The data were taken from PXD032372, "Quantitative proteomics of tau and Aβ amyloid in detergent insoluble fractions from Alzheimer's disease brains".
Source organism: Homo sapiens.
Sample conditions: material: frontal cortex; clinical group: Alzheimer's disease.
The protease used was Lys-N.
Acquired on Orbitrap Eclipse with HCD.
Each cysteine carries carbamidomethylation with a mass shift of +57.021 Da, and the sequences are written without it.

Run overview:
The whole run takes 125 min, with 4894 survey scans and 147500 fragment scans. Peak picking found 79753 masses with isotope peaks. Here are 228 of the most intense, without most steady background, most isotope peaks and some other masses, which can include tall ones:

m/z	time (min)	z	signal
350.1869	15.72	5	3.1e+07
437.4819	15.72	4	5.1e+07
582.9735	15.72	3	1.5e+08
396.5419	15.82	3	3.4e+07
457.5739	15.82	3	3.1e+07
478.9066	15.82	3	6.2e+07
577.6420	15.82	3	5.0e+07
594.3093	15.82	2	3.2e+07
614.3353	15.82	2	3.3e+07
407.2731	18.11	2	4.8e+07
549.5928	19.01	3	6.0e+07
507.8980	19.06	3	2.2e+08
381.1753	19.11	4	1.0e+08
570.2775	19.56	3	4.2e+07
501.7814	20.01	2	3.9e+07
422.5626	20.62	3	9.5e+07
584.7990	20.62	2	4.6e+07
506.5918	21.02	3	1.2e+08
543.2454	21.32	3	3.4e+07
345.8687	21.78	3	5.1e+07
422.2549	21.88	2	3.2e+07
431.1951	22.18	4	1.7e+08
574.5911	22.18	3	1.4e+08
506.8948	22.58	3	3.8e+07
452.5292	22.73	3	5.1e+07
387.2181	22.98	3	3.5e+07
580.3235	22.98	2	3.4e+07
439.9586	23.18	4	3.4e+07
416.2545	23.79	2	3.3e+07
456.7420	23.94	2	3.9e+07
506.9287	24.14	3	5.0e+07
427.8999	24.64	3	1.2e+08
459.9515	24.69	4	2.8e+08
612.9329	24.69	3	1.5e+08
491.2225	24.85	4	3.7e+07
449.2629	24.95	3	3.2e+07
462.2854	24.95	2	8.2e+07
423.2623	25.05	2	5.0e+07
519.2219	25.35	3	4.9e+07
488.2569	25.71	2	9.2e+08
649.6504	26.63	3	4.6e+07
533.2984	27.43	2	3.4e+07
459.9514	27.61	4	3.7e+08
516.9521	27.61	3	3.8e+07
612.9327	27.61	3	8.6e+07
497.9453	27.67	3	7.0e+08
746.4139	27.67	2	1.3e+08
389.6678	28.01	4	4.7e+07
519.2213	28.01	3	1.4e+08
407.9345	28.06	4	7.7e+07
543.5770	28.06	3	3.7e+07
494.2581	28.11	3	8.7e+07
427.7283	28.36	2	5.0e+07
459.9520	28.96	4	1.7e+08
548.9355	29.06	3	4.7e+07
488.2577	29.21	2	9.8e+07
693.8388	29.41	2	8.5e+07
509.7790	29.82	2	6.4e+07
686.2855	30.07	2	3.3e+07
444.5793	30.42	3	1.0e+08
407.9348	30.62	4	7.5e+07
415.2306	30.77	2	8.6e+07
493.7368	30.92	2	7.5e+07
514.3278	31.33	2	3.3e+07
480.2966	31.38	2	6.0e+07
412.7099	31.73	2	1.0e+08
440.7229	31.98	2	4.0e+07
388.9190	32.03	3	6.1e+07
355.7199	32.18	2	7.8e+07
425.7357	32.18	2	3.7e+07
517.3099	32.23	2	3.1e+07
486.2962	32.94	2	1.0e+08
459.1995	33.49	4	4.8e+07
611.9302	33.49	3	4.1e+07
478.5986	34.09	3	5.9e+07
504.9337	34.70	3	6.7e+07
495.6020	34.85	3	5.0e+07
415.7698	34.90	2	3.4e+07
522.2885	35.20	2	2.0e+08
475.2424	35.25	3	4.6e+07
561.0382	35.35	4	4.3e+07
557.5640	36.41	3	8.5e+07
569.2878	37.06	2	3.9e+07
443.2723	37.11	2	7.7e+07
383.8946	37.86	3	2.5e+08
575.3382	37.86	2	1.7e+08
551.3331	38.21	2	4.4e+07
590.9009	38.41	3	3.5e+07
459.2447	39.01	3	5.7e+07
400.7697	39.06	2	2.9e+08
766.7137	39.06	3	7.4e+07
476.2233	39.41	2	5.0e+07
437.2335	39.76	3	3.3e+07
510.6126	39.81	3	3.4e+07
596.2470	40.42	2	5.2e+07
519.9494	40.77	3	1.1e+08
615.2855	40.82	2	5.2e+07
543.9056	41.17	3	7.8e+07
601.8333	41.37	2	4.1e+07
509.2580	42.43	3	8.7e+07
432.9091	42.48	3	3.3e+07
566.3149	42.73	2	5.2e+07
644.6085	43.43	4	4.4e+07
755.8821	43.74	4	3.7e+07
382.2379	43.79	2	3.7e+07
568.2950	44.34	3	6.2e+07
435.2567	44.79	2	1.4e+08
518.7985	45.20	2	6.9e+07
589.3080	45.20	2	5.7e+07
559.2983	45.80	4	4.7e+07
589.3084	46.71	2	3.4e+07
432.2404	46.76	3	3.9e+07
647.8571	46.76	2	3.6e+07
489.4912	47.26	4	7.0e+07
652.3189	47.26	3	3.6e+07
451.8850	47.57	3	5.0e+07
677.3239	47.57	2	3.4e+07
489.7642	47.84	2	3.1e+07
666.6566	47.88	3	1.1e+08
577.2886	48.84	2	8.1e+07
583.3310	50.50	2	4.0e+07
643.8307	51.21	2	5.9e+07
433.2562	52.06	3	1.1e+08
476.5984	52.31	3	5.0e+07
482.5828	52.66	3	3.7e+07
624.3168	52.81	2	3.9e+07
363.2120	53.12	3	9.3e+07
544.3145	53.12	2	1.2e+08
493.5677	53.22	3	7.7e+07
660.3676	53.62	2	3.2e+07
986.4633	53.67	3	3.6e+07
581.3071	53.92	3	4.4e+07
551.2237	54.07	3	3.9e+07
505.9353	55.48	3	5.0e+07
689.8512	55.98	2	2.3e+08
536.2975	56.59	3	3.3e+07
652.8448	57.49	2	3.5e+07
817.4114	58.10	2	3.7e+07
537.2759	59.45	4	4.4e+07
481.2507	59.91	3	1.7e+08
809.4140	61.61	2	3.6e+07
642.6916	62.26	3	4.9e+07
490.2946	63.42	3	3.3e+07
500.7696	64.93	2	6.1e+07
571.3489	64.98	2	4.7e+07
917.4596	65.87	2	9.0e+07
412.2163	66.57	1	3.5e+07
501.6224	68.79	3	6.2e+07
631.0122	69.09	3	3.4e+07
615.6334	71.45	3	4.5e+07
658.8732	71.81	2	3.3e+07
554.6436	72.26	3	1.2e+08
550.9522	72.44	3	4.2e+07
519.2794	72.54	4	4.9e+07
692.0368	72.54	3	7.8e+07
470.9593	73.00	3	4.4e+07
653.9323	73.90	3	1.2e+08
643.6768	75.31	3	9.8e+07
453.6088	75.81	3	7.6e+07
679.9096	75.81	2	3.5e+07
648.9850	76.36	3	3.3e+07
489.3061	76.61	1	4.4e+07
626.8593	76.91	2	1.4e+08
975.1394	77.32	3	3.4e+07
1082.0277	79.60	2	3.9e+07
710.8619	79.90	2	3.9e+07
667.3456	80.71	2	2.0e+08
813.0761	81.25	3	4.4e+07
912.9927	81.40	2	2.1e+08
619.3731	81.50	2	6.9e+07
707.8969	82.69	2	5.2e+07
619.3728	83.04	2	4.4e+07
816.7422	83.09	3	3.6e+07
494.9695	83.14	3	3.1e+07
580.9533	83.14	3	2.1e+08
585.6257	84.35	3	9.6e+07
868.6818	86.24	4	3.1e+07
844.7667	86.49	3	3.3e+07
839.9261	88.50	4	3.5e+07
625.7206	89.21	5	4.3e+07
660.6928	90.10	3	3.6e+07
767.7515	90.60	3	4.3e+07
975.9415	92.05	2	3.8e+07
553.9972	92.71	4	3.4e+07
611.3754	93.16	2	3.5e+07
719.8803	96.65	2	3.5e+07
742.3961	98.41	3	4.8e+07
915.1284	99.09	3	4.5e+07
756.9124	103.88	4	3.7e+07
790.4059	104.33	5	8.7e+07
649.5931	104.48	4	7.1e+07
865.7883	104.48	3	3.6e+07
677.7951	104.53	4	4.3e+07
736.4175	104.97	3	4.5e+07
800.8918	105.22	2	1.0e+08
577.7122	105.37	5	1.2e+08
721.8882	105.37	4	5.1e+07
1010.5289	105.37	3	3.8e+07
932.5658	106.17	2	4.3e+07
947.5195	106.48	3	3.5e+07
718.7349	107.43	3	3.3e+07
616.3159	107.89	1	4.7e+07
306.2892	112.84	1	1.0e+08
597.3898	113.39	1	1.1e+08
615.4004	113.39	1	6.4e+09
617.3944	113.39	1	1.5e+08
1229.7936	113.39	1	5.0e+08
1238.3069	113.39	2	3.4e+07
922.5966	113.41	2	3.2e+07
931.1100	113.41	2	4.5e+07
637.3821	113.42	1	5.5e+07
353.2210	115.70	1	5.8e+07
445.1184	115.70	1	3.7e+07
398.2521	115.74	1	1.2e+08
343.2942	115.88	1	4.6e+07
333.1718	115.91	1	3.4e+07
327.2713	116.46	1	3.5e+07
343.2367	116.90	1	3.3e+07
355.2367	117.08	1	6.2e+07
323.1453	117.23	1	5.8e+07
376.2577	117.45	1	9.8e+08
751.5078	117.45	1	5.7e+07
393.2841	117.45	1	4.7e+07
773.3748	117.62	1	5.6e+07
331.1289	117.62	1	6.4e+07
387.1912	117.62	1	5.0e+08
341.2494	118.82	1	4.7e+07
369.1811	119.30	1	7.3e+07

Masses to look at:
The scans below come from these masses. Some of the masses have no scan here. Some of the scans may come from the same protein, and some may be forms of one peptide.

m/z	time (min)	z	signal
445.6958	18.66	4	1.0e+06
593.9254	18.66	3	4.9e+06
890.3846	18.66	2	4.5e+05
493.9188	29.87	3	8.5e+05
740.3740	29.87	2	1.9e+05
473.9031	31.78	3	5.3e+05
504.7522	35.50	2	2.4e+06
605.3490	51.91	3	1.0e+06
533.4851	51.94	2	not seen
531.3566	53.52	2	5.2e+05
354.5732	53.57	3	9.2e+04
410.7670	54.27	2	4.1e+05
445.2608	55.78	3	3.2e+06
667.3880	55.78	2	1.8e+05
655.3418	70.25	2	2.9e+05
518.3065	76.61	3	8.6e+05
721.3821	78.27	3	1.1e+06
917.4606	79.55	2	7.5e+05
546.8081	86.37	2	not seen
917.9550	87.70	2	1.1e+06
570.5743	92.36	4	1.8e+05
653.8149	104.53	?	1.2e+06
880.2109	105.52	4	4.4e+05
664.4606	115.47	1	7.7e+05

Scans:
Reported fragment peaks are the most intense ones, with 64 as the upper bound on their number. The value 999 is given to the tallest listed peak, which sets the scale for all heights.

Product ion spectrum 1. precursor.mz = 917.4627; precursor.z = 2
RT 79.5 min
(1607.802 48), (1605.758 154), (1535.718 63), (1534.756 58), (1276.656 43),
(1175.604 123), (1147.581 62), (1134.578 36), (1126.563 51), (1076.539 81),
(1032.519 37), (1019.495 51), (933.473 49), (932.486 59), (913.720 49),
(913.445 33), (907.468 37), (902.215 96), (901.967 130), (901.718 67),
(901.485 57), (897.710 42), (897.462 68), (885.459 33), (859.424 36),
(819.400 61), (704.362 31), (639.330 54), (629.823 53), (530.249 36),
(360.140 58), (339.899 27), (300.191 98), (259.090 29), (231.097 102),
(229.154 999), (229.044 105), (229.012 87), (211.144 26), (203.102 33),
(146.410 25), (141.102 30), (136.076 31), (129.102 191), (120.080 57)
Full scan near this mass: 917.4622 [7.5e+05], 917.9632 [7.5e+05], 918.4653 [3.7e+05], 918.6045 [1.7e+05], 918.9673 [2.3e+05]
Top hit: KVFSNGADLSGVTEEAPL
How sure: near certain, 99%
Protein: Alpha-1-antitrypsin (SERPINA1, P01009)
Ion assignments: 229.154 y2 +PL; 300.191 y3 +A; 704.362 b7; 819.400 b8 +D; 932.486 b9 +L; 1019.495 b10 +S; 1076.539 b11 +G; 1175.604 b12 +V; 1276.656 b13 +T; 1534.756 b15 +EE; 1605.758 b16 +A; 211.144 b2-NH3; 530.249 b11-NH3²⁺; 629.823 b13-H2O²⁺; 203.102 int. TE-CO; 231.097 int. TE; 259.090 int. EE; 360.140 int. TEE; 120.080 immonium F

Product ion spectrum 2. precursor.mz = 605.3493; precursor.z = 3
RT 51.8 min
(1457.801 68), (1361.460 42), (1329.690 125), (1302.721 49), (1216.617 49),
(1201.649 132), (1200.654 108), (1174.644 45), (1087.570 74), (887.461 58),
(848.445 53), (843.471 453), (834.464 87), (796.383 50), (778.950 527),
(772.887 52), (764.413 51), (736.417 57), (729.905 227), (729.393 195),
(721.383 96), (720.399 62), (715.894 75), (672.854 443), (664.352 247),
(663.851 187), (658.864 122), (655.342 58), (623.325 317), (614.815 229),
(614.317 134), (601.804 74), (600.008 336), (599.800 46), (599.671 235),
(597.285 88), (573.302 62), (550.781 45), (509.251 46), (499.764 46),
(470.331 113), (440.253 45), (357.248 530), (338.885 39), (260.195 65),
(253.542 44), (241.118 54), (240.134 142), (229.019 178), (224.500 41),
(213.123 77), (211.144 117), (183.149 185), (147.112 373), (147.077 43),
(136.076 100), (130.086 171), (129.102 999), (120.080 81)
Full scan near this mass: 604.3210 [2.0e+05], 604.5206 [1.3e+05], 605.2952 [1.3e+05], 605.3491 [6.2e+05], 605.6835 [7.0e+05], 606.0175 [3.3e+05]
Top hit: KESSIRSVQETVLPIK
How sure: very likely, 90%
Protein: Methyl-CpG-binding protein 2 (MECP2, P51608)
Ion assignments: 147.112 y1 +K; 260.195 y2 +I; 357.248 y3 +P; 470.331 y4 +L; 778.950 y14²⁺; 843.471 y15²⁺ +E; 623.325 b11²⁺; 672.854 b12²⁺ +V; 1457.801 b13 +L; 729.393 b13²⁺; 834.464 b15²⁺ +PI; 129.102 y1-H2O; 130.086 y1-NH3; 240.134 b2-H2O; 241.118 b2-NH3; 499.764 b9-NH3²⁺; 614.317 b11-H2O²⁺; 614.815 b11-NH3²⁺; 663.851 b12-H2O²⁺; 664.352 b12-NH3²⁺; 720.399 b13-H2O²⁺; 599.671 p-NH3³⁺; 183.149 int. LP-CO; 211.144 int. LP; 600.008 p-NH3³⁺+i

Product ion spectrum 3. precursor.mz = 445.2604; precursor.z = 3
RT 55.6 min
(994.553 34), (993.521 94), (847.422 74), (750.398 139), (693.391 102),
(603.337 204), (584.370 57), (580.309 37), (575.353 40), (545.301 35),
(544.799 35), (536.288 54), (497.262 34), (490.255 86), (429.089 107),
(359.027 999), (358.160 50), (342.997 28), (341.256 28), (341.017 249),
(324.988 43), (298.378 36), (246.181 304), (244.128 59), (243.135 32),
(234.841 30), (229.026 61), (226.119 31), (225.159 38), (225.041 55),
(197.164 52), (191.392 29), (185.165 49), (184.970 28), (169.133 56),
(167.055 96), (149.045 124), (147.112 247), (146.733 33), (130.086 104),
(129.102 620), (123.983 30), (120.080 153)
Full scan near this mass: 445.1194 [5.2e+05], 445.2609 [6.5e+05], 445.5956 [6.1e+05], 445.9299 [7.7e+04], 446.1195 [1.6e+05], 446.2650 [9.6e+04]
Top hit: KLVDKFLEDVK
How sure: near certain, 99%
Protein: Alpha-1-antitrypsin (SERPINA1, P01009)
Ion assignments: 147.112 y1 +K; 246.181 y2 +V; 490.255 y4 +ED; 603.337 y5 +L; 750.398 y6 +F; 993.521 y8 +DK; 497.262 y8²⁺; 341.256 b3 +KLV; 584.370 b5 +DK; 544.799 b9²⁺; 129.102 y1-H2O; 130.086 y1-NH3; 225.159 b2-NH3; 536.288 b9-NH3²⁺; 358.160 int. LED; 120.080 immonium F; 545.301 b9²⁺+i

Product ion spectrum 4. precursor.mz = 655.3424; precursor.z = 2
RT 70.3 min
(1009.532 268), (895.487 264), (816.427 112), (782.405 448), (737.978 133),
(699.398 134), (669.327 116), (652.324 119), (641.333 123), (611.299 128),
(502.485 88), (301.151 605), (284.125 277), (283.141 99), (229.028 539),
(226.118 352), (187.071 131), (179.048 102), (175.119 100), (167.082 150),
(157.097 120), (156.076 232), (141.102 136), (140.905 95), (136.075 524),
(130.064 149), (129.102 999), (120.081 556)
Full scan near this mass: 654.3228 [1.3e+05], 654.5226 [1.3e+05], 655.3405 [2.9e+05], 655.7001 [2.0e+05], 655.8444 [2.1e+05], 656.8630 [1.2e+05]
Top hit: KYDVYLINPQG
How sure: very likely, 90%
Protein: Methyl-CpG-binding protein 2 (MECP2, P51608)
Ion assignments: 301.151 y3 +PQG; 669.327 b5; 782.405 b6 +L; 895.487 b7 +I; 1009.532 b8 +N; 187.071 y2-NH3; 283.141 y3-H2O; 284.125 y3-NH3; 136.075 immonium Y

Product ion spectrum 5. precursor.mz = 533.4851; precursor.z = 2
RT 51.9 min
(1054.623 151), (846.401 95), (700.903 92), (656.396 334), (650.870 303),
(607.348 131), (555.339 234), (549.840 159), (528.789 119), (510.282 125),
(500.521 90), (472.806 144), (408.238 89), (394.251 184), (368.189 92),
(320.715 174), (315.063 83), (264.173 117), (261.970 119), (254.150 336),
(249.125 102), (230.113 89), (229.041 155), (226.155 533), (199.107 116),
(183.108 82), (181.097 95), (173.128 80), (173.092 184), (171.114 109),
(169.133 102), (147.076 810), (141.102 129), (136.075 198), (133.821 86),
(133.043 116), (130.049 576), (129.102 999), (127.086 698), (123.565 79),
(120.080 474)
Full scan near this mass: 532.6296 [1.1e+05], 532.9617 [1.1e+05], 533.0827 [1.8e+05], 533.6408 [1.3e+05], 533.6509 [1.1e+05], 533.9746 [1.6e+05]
Top hit: none found

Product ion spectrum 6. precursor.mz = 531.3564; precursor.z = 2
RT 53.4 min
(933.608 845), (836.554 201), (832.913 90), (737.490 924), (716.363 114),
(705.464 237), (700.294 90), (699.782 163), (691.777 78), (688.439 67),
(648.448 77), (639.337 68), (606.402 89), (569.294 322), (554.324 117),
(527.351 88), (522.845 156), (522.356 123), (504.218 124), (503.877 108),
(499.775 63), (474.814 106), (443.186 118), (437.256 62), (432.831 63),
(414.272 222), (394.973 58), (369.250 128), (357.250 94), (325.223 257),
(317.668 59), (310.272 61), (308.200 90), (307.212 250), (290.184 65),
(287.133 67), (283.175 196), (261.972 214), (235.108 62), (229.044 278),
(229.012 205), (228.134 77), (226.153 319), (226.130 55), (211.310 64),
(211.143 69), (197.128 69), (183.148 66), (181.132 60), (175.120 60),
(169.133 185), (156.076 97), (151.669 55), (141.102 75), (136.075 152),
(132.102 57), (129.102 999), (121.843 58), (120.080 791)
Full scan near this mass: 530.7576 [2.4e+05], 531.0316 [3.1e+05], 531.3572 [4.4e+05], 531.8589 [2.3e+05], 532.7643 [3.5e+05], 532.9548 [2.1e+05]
Top hit: KPVPLIGPKL
How sure: near certain, 99%
Protein: Saccharopine dehydrogenase-like oxidoreductase (SCCPDH, Q8NBX0)
Ion assignments: 132.102 y1 +L; 357.250 y3 +PK; 414.272 y4 +G; 527.351 y5 +I; 737.490 y7 +PL; 369.250 y7²⁺; 836.554 y8 +V; 933.608 y9 +P; 226.153 b2 +KP; 325.223 b3 +V; 648.448 b6 +PLI; 705.464 b7 +G; 307.212 b3-H2O; 308.200 b3-NH3; 688.439 b7-NH3; 522.356 p-H2O²⁺; 522.845 p-NH3²⁺; 169.133 int. PV-CO; 183.148 int. PL-CO; 197.128 int. PV; 211.143 int. PL; 283.175 int. GPK

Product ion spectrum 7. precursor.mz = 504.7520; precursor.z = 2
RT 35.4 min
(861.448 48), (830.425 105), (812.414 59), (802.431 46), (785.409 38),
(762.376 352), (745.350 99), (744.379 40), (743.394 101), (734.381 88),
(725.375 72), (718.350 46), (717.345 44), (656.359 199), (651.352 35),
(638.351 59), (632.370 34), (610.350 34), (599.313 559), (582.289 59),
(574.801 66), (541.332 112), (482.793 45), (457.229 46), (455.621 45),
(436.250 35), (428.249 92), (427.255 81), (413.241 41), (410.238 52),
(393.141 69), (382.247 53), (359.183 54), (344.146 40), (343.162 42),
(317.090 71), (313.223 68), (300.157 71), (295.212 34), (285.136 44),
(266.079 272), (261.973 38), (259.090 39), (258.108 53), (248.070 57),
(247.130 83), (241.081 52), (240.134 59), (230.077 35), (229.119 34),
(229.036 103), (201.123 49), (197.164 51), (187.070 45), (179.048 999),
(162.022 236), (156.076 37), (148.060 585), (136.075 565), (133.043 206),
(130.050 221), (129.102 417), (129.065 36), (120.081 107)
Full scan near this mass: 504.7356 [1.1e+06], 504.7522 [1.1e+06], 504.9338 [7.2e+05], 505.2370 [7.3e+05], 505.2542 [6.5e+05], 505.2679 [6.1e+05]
Top hit: KQINDYVE
How sure: likely, 65%
Lower-ranked matches: anything else, long shot, 35%
Protein: Alpha-1-antitrypsin (SERPINA1, P01009), if the peptide is right
Ion assignments: 148.060 y1 +E; 247.130 y2 +V; 599.313 b5; 300.157 b5²⁺; 762.376 b6 +Y; 861.448 b7 +V; 130.050 y1-H2O; 229.119 y2-H2O; 240.134 b2-NH3; 582.289 b5-NH3; 745.350 b6-NH3; 734.381 a6; 343.162 int. IND; 393.141 int. NDY; 136.075 immonium Y
Likely also present: KALDLDSSC (2+), giving 179.048 y1; 266.079 y2; 313.223 b3; 428.249 b4; 541.332 b5; 656.359 b6; 743.394 b7; 830.425 b8

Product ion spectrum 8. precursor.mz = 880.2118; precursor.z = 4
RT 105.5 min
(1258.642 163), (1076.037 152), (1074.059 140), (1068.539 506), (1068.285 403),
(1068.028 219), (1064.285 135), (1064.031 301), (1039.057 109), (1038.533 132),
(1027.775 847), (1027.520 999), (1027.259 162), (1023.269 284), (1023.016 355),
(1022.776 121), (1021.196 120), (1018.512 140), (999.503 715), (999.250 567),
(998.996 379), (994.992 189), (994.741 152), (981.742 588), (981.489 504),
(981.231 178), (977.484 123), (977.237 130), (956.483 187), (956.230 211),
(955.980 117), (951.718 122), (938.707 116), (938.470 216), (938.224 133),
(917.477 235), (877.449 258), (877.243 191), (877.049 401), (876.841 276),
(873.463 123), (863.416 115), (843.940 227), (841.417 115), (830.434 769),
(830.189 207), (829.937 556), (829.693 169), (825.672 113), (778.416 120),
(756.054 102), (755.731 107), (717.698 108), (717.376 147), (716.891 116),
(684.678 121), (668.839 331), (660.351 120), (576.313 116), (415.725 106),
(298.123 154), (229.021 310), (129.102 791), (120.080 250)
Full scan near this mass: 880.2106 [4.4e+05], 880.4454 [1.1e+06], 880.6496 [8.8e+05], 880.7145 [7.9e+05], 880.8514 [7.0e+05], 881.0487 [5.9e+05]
Top hit: KAVLTIDEKGTEAAGAMFLEAIPMSIPPEVKFN
How sure: toss-up, 60%
Lower-ranked matches: anything else, toss-up, 40%
Protein: Alpha-1-antitrypsin (SERPINA1, P01009), if the peptide is right
Ion assignments: 830.434 y7; 415.725 y7²⁺; 1258.642 y11; 778.416 b16²⁺; 843.940 b17²⁺ +M; 917.477 b18²⁺ +F; 1038.533 b20²⁺ +LE; 1074.059 b21²⁺ +A; 120.080 immonium F

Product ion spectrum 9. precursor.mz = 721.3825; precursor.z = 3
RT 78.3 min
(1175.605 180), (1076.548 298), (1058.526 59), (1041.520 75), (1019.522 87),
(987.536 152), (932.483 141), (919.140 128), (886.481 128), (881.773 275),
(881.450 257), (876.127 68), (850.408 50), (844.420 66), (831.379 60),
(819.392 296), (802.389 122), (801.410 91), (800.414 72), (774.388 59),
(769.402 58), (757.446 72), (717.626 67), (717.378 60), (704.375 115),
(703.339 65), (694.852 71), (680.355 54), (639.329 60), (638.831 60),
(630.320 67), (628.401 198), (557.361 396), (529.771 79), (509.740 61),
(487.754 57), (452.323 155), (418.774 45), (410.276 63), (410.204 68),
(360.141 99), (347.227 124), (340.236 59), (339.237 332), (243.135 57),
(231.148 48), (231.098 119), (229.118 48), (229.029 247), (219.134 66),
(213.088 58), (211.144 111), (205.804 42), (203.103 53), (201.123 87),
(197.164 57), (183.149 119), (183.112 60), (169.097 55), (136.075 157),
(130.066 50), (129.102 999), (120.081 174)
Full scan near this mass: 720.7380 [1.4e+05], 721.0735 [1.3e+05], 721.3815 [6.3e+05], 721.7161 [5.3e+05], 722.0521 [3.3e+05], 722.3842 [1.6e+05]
Relative to scan 1, the neutral mass is about 328.21 Da heavier. Recurring here: that scan's b7, b8, b9, b11 and b12. Moved by the same mass: that scan's y2 to 557.361 (y5 here), y3 to 628.401 (y6 here).
Top hit: KVFSNGADLSGVTEEAPLKLS
How sure: near certain, 99%
Protein: Alpha-1-antitrypsin (SERPINA1, P01009)
Ion assignments: 219.134 y2 +LS; 347.227 y3 +K; 557.361 y5 +PL; 628.401 y6 +A; 757.446 y7 +E; 886.481 y8 +E; 987.536 y9 +T; 704.375 b7; 819.392 b8 +D; 410.204 b8²⁺; 932.483 b9 +L; 1019.522 b10 +S; 1076.548 b11 +G; 1175.605 b12 +V; 638.831 b13²⁺ +T; 201.123 y2-H2O; 211.144 b2-NH3; 1058.526 b11-H2O; 529.771 b11-H2O²⁺; 630.320 b13-NH3²⁺; 339.237 int. PLK; 360.141 int. TEE; 410.276 int. APLK; 452.323 int. PLKL; 120.081 immonium F; 639.329 b13²⁺+i

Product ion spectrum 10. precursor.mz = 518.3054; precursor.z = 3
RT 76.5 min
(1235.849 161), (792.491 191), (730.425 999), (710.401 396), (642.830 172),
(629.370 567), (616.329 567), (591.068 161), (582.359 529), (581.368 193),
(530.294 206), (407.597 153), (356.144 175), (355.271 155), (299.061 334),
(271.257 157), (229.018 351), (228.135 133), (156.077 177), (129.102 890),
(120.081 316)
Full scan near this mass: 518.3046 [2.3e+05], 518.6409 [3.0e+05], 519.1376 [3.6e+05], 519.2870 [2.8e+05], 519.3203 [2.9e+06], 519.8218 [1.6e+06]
Top hit: KILPEEITNLRNL
How sure: very likely, 90%
Protein: Leucine-rich repeat-containing protein 40 (LRRC40, Q9H9A6)
Ion assignments: 629.370 y5; 730.425 y6 +T; 355.271 b3 +KIL; 581.368 b5 +PE; 710.401 b6 +E; 228.135 y2-H2O; 356.144 int. PEE

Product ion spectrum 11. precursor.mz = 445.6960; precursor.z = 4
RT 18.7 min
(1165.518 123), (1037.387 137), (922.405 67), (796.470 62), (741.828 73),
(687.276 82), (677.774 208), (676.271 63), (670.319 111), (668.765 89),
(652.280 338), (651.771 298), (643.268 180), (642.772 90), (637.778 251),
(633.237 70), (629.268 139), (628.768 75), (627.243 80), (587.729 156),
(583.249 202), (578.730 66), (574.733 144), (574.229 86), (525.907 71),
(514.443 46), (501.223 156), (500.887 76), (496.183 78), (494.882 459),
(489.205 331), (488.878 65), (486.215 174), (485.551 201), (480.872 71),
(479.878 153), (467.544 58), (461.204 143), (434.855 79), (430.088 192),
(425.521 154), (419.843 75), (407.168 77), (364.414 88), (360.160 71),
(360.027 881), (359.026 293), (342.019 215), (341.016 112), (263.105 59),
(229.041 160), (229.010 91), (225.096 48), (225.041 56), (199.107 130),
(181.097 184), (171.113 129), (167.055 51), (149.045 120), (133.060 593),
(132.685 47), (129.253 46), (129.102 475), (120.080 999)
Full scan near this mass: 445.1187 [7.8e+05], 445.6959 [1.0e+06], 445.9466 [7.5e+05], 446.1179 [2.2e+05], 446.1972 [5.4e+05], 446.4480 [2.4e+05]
Top hit: KTDTSHHDQDHPTFN
How sure: very likely, 90%
Protein: Alpha-1-antitrypsin (SERPINA1, P01009)
Ion assignments: 133.060 y1 +N; 670.319 b6; 922.405 b8 +HD; 583.249 b10²⁺ +QD; 651.771 b11²⁺ +H; 434.855 b11³⁺; 500.887 b13³⁺ +PT; 263.105 y2-NH3; 461.204 y4-NH3; 574.733 b10-NH3²⁺; 642.772 b11-H2O²⁺; 643.268 b11-NH3²⁺; 741.828 b13-H2O²⁺; 496.183 int. HDQD; 120.080 immonium F

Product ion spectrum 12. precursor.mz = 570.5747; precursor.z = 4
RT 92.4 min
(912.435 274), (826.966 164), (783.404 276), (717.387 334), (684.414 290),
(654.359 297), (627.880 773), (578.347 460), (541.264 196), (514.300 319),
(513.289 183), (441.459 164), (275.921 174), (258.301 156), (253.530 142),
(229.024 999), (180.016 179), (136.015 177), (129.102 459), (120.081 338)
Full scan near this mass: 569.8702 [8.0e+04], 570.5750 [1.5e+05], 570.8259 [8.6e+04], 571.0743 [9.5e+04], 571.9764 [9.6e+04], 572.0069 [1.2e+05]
Top hit: (+42.01)-AERAALEELVKLQGERVRGL
How sure: very likely, 90%
Protein: Histidine--tRNA ligase, cytoplasmic (HARS1, P12081)
Ion assignments: 514.300 y9²⁺; 578.347 y10²⁺ +K; 627.880 y11²⁺ +V; 684.414 y12²⁺ +L; 541.264 b5; 654.359 b6 +L; 783.404 b7 +E; 912.435 b8 +E

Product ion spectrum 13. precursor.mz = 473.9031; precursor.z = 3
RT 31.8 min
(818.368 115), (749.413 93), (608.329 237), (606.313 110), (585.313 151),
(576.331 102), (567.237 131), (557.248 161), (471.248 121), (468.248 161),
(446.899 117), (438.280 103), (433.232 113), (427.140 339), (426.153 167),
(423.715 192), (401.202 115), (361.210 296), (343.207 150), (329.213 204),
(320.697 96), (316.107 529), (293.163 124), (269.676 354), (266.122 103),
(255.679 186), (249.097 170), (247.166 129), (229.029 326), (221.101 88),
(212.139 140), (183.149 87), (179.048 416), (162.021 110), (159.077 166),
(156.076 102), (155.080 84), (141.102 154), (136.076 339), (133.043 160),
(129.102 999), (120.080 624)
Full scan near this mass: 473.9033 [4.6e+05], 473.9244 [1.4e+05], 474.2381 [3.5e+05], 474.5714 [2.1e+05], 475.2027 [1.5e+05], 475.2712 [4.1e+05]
Top hit: KRLGM(+15.99)FNIQHC
How sure: near certain, 99%
Protein: Alpha-1-antitrypsin (SERPINA1, P01009)
Ion assignments: 179.048 y1 +C; 316.107 y2 +H; 557.248 y4 +IQ; 818.368 y6 +FN; 749.413 b6; 426.153 y3-H2O; 427.140 y3-NH3; 438.280 b4-NH3; 585.313 b5-NH3; 293.163 b5-NH3²⁺; 423.715 b7-NH3²⁺; 120.080 immonium F; 133.043 immonium C(cam)

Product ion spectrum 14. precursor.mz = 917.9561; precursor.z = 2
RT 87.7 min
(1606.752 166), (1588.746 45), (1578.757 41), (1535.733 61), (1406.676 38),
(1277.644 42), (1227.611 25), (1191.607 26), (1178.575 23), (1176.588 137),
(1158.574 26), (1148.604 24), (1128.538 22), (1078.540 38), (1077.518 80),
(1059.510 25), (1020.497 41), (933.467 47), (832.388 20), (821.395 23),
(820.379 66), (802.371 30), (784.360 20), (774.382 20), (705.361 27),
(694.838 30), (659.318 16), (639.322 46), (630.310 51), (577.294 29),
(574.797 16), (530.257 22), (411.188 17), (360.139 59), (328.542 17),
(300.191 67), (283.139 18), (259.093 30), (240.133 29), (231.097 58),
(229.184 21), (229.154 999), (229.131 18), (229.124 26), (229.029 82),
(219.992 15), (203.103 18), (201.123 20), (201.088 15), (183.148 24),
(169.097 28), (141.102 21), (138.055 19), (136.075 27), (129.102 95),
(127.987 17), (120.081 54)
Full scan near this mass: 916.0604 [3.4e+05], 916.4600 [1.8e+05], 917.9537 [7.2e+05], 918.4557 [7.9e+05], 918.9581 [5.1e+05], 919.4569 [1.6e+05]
Against scan 1, the neutral mass is about 0.99 Da heavier. Shared peaks include scan 1's y2 and y3. Shifted by that mass: scan 1's b7 to 705.361, b8 to 820.379, b9 to 933.467, b10 to 1020.497, b11 to 1077.518.
Top hit: KVFSN(+0.98)GADLSGVTEEAPL
How sure: very likely, 95%
Protein: Alpha-1-antitrypsin (SERPINA1, P01009)
Ion assignments: 229.154 y2 +PL; 300.191 y3 +A; 659.318 y6 +TEE; 577.294 b5; 705.361 b7 +GA; 820.379 b8 +D; 933.467 b9 +L; 1020.497 b10 +S; 1077.518 b11 +G; 1176.588 b12 +V; 1277.644 b13 +T; 639.322 b13²⁺; 1406.676 b14 +E; 1535.733 b15 +E; 1606.752 b16 +A; 802.371 b8-H2O; 1059.510 b11-H2O; 530.257 b11-H2O²⁺; 1158.574 b12-H2O; 630.310 b13-H2O²⁺; 694.838 b14-H2O²⁺; 1588.746 b16-H2O; 1578.757 a16; 141.102 int. AP-CO; 169.097 int. AP; 201.088 int. EA; 201.123 int. LS; 203.103 int. TE-CO; 231.097 int. TE; 259.093 int. EE; 360.139 int. TEE; 120.081 immonium F

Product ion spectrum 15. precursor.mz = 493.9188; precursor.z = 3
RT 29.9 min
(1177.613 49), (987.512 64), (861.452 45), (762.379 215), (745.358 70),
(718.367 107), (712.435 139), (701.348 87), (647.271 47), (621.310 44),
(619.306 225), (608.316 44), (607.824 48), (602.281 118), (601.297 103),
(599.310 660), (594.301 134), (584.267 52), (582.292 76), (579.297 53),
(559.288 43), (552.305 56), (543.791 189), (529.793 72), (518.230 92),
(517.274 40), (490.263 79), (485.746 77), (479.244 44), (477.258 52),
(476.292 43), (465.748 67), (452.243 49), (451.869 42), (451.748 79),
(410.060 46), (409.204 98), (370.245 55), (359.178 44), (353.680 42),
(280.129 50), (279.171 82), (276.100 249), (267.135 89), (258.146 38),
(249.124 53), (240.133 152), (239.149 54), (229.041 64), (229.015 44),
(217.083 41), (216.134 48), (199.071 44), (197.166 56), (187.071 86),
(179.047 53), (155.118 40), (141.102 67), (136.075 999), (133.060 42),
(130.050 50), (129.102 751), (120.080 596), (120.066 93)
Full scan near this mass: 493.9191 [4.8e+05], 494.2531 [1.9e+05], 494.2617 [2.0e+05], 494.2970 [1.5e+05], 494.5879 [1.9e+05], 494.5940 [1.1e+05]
Top hit: KQINDYVEKGTQG
How sure: very likely, 90%
Protein: Alpha-1-antitrypsin (SERPINA1, P01009)
Ion assignments: 490.263 y5; 619.306 y6 +E; 718.367 y7 +V; 370.245 b3 +KQI; 599.310 b5 +ND; 762.379 b6 +Y; 861.452 b7 +V; 187.071 y2-NH3; 601.297 y6-H2O; 602.281 y6-NH3; 701.348 y7-NH3; 239.149 b2-H2O; 240.133 b2-NH3; 120.080 b2-H2O²⁺; 582.292 b5-NH3; 745.358 b6-NH3; 579.297 b10-H2O²⁺; 258.146 int. EK; 136.075 immonium Y

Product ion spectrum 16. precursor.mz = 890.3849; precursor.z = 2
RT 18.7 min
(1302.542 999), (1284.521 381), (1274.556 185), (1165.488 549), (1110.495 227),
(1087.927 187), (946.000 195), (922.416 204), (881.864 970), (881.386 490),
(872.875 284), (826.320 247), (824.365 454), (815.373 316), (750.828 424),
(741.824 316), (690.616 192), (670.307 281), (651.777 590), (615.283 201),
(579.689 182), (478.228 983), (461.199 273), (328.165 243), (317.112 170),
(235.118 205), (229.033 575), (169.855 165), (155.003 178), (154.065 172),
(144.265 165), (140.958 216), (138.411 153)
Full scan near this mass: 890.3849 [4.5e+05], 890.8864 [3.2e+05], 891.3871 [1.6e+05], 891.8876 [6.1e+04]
The same neutral mass as scan 11, in a different charge state and at about the same time. Shared peaks include that scan's b6, b8 and b11²⁺.
Top hit: KTDTSHHDQDHPTFN
How sure: very likely, 90%
Protein: Alpha-1-antitrypsin (SERPINA1, P01009)
Ion assignments: 478.228 y4; 615.283 y5 +H; 670.307 b6; 922.416 b8 +HD; 1165.488 b10 +QD; 1302.542 b11 +H; 651.777 b11²⁺; 750.828 b13²⁺ +PT; 824.365 b14²⁺ +F; 461.199 y4-NH3; 1284.521 b11-H2O; 741.824 b13-H2O²⁺; 1274.556 a11; 881.386 p-H2O²⁺; 881.864 p-NH3²⁺; 235.118 int. HP

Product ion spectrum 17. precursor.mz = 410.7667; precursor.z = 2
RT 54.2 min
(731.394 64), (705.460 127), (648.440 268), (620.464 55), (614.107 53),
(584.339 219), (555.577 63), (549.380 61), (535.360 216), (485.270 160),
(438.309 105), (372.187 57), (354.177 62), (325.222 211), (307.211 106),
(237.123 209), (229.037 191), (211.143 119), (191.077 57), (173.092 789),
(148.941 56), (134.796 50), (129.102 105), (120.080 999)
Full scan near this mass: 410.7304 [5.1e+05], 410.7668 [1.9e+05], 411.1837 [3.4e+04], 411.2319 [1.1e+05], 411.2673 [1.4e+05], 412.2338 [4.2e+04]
Relative to scan 6, this peptide measures about 241.18 Da lighter. Recurring here: scan 6's b3, b6 and b7. Moved by the same mass: scan 6's y4 to 173.092 (y2 here).
Top hit: KPVPLIGP
How sure: near certain, 99%
Protein: Saccharopine dehydrogenase-like oxidoreductase (SCCPDH, Q8NBX0)
Ion assignments: 173.092 y2 +GP; 325.222 b3 +KPV; 535.360 b5 +PL; 648.440 b6 +I; 705.460 b7 +G; 307.211 b3-H2O

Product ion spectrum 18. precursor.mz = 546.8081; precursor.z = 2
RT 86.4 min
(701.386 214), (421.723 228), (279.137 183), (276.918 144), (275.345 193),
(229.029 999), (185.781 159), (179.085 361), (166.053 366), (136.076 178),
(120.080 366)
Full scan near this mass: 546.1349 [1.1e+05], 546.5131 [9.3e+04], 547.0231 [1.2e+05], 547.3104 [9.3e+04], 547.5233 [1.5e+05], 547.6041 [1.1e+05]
Top hit: KLSSWVLLM(+15.99)
How sure: very likely, 90%
Protein: Alpha-1-antitrypsin (SERPINA1, P01009)
Ion assignments: 166.053 y1 +M(+15.99); 279.137 y2 +L; 701.386 b6

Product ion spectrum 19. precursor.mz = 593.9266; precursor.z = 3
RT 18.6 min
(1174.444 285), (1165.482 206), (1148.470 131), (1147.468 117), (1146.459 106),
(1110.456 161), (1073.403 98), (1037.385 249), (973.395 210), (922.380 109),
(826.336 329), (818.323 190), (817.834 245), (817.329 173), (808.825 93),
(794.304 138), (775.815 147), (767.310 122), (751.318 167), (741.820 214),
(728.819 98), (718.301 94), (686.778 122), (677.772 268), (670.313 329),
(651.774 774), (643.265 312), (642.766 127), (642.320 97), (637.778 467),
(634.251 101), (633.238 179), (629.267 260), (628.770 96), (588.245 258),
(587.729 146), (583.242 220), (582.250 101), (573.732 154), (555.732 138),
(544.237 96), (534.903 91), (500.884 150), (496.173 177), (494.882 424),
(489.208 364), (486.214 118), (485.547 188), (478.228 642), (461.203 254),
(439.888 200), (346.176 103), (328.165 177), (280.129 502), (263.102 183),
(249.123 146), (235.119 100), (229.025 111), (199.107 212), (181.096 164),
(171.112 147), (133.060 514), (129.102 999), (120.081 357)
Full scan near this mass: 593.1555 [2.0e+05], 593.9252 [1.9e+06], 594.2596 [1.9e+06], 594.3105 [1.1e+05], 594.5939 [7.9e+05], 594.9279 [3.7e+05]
Same neutral mass as scan 16, at another charge and at about the same time. Recurring here: scan 16's b6, b10, b11²⁺ and y4.
Top hit: KTDTSHHDQDHPTFN
How sure: near certain, 99%
Protein: Alpha-1-antitrypsin (SERPINA1, P01009)
Ion assignments: 133.060 y1 +N; 280.129 y2 +F; 478.228 y4 +PT; 973.395 y8; 1110.456 y9 +H; 555.732 y9²⁺; 718.301 y12²⁺ +TSH; 775.815 y13²⁺ +D; 826.336 y14²⁺ +T; 670.313 b6; 1165.482 b10; 583.242 b10²⁺; 651.774 b11²⁺ +H; 263.102 y2-NH3; 461.203 y4-NH3; 817.329 y14-H2O²⁺; 1147.468 b10-H2O; 642.766 b11-H2O²⁺; 643.265 b11-NH3²⁺; 741.820 b13-H2O²⁺; 642.320 a6; 588.245 p-NH3³⁺; 171.112 int. PT-CO; 181.096 int. PT-H2O; 199.107 int. PT; 235.119 int. HP; 249.123 int. TF; 328.165 int. PTF-H2O; 346.176 int. PTF; 496.173 int. HDQD; 120.081 immonium F; 817.834 y14-H2O²⁺+i; 1148.470 b10-H2O+i

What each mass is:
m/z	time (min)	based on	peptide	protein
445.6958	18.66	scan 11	KTDTSHHDQDHPTFN	SERPINA1
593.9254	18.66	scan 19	KTDTSHHDQDHPTFN	SERPINA1
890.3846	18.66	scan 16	KTDTSHHDQDHPTFN	SERPINA1
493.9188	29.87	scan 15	KQINDYVEKGTQG	SERPINA1
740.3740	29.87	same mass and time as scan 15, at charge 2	KQINDYVEKGTQG	SERPINA1
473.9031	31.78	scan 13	KRLGM(+15.99)FNIQHC	SERPINA1
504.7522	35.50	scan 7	KQINDYVE (uncertain)	SERPINA1, if the peptide is right
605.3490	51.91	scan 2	KESSIRSVQETVLPIK	MECP2
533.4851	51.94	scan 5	unlabelled	-
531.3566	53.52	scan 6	KPVPLIGPKL	SCCPDH
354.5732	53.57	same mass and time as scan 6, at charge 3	KPVPLIGPKL	SCCPDH
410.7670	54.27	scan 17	KPVPLIGP	SCCPDH
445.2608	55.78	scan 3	KLVDKFLEDVK	SERPINA1
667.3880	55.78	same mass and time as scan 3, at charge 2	KLVDKFLEDVK	SERPINA1
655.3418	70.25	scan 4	KYDVYLINPQG	MECP2
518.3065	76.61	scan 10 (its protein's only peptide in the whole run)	KILPEEITNLRNL	LRRC40 (rests on one peptide)
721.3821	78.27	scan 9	KVFSNGADLSGVTEEAPLKLS	SERPINA1
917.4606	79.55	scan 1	KVFSNGADLSGVTEEAPL	SERPINA1
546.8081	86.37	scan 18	KLSSWVLLM(+15.99)	SERPINA1
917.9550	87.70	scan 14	KVFSN(+0.98)GADLSGVTEEAPL	SERPINA1
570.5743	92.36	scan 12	(+42.01)-AERAALEELVKLQGERVRGL	HARS1
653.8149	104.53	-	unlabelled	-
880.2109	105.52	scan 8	KAVLTIDEKGTEAAGAMFLEAIPMSIPPEVKFN (uncertain)	SERPINA1, if the peptide is right
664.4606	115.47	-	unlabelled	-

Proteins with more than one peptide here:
- Scans 1, 3, 9, 11, 13, 14, 15, 16, 18 and 19: 7 peptides of Alpha-1-antitrypsin (SERPINA1, P01009). These scans cover residues 34-48, 149-159, 179-191, 246-256, 258-266 and 334-354 of its 418 residues. Scans 7 and 8 may belong here too.
- Scans 2 and 4: 2 peptides of Methyl-CpG-binding protein 2 (MECP2, P51608). These scans cover residues 119-129 and 289-304 of its 486 residues.
- Scans 6 and 17: 2 peptides of Saccharopine dehydrogenase-like oxidoreductase (SCCPDH, Q8NBX0). These scans cover residues 220-229 of its 429 residues.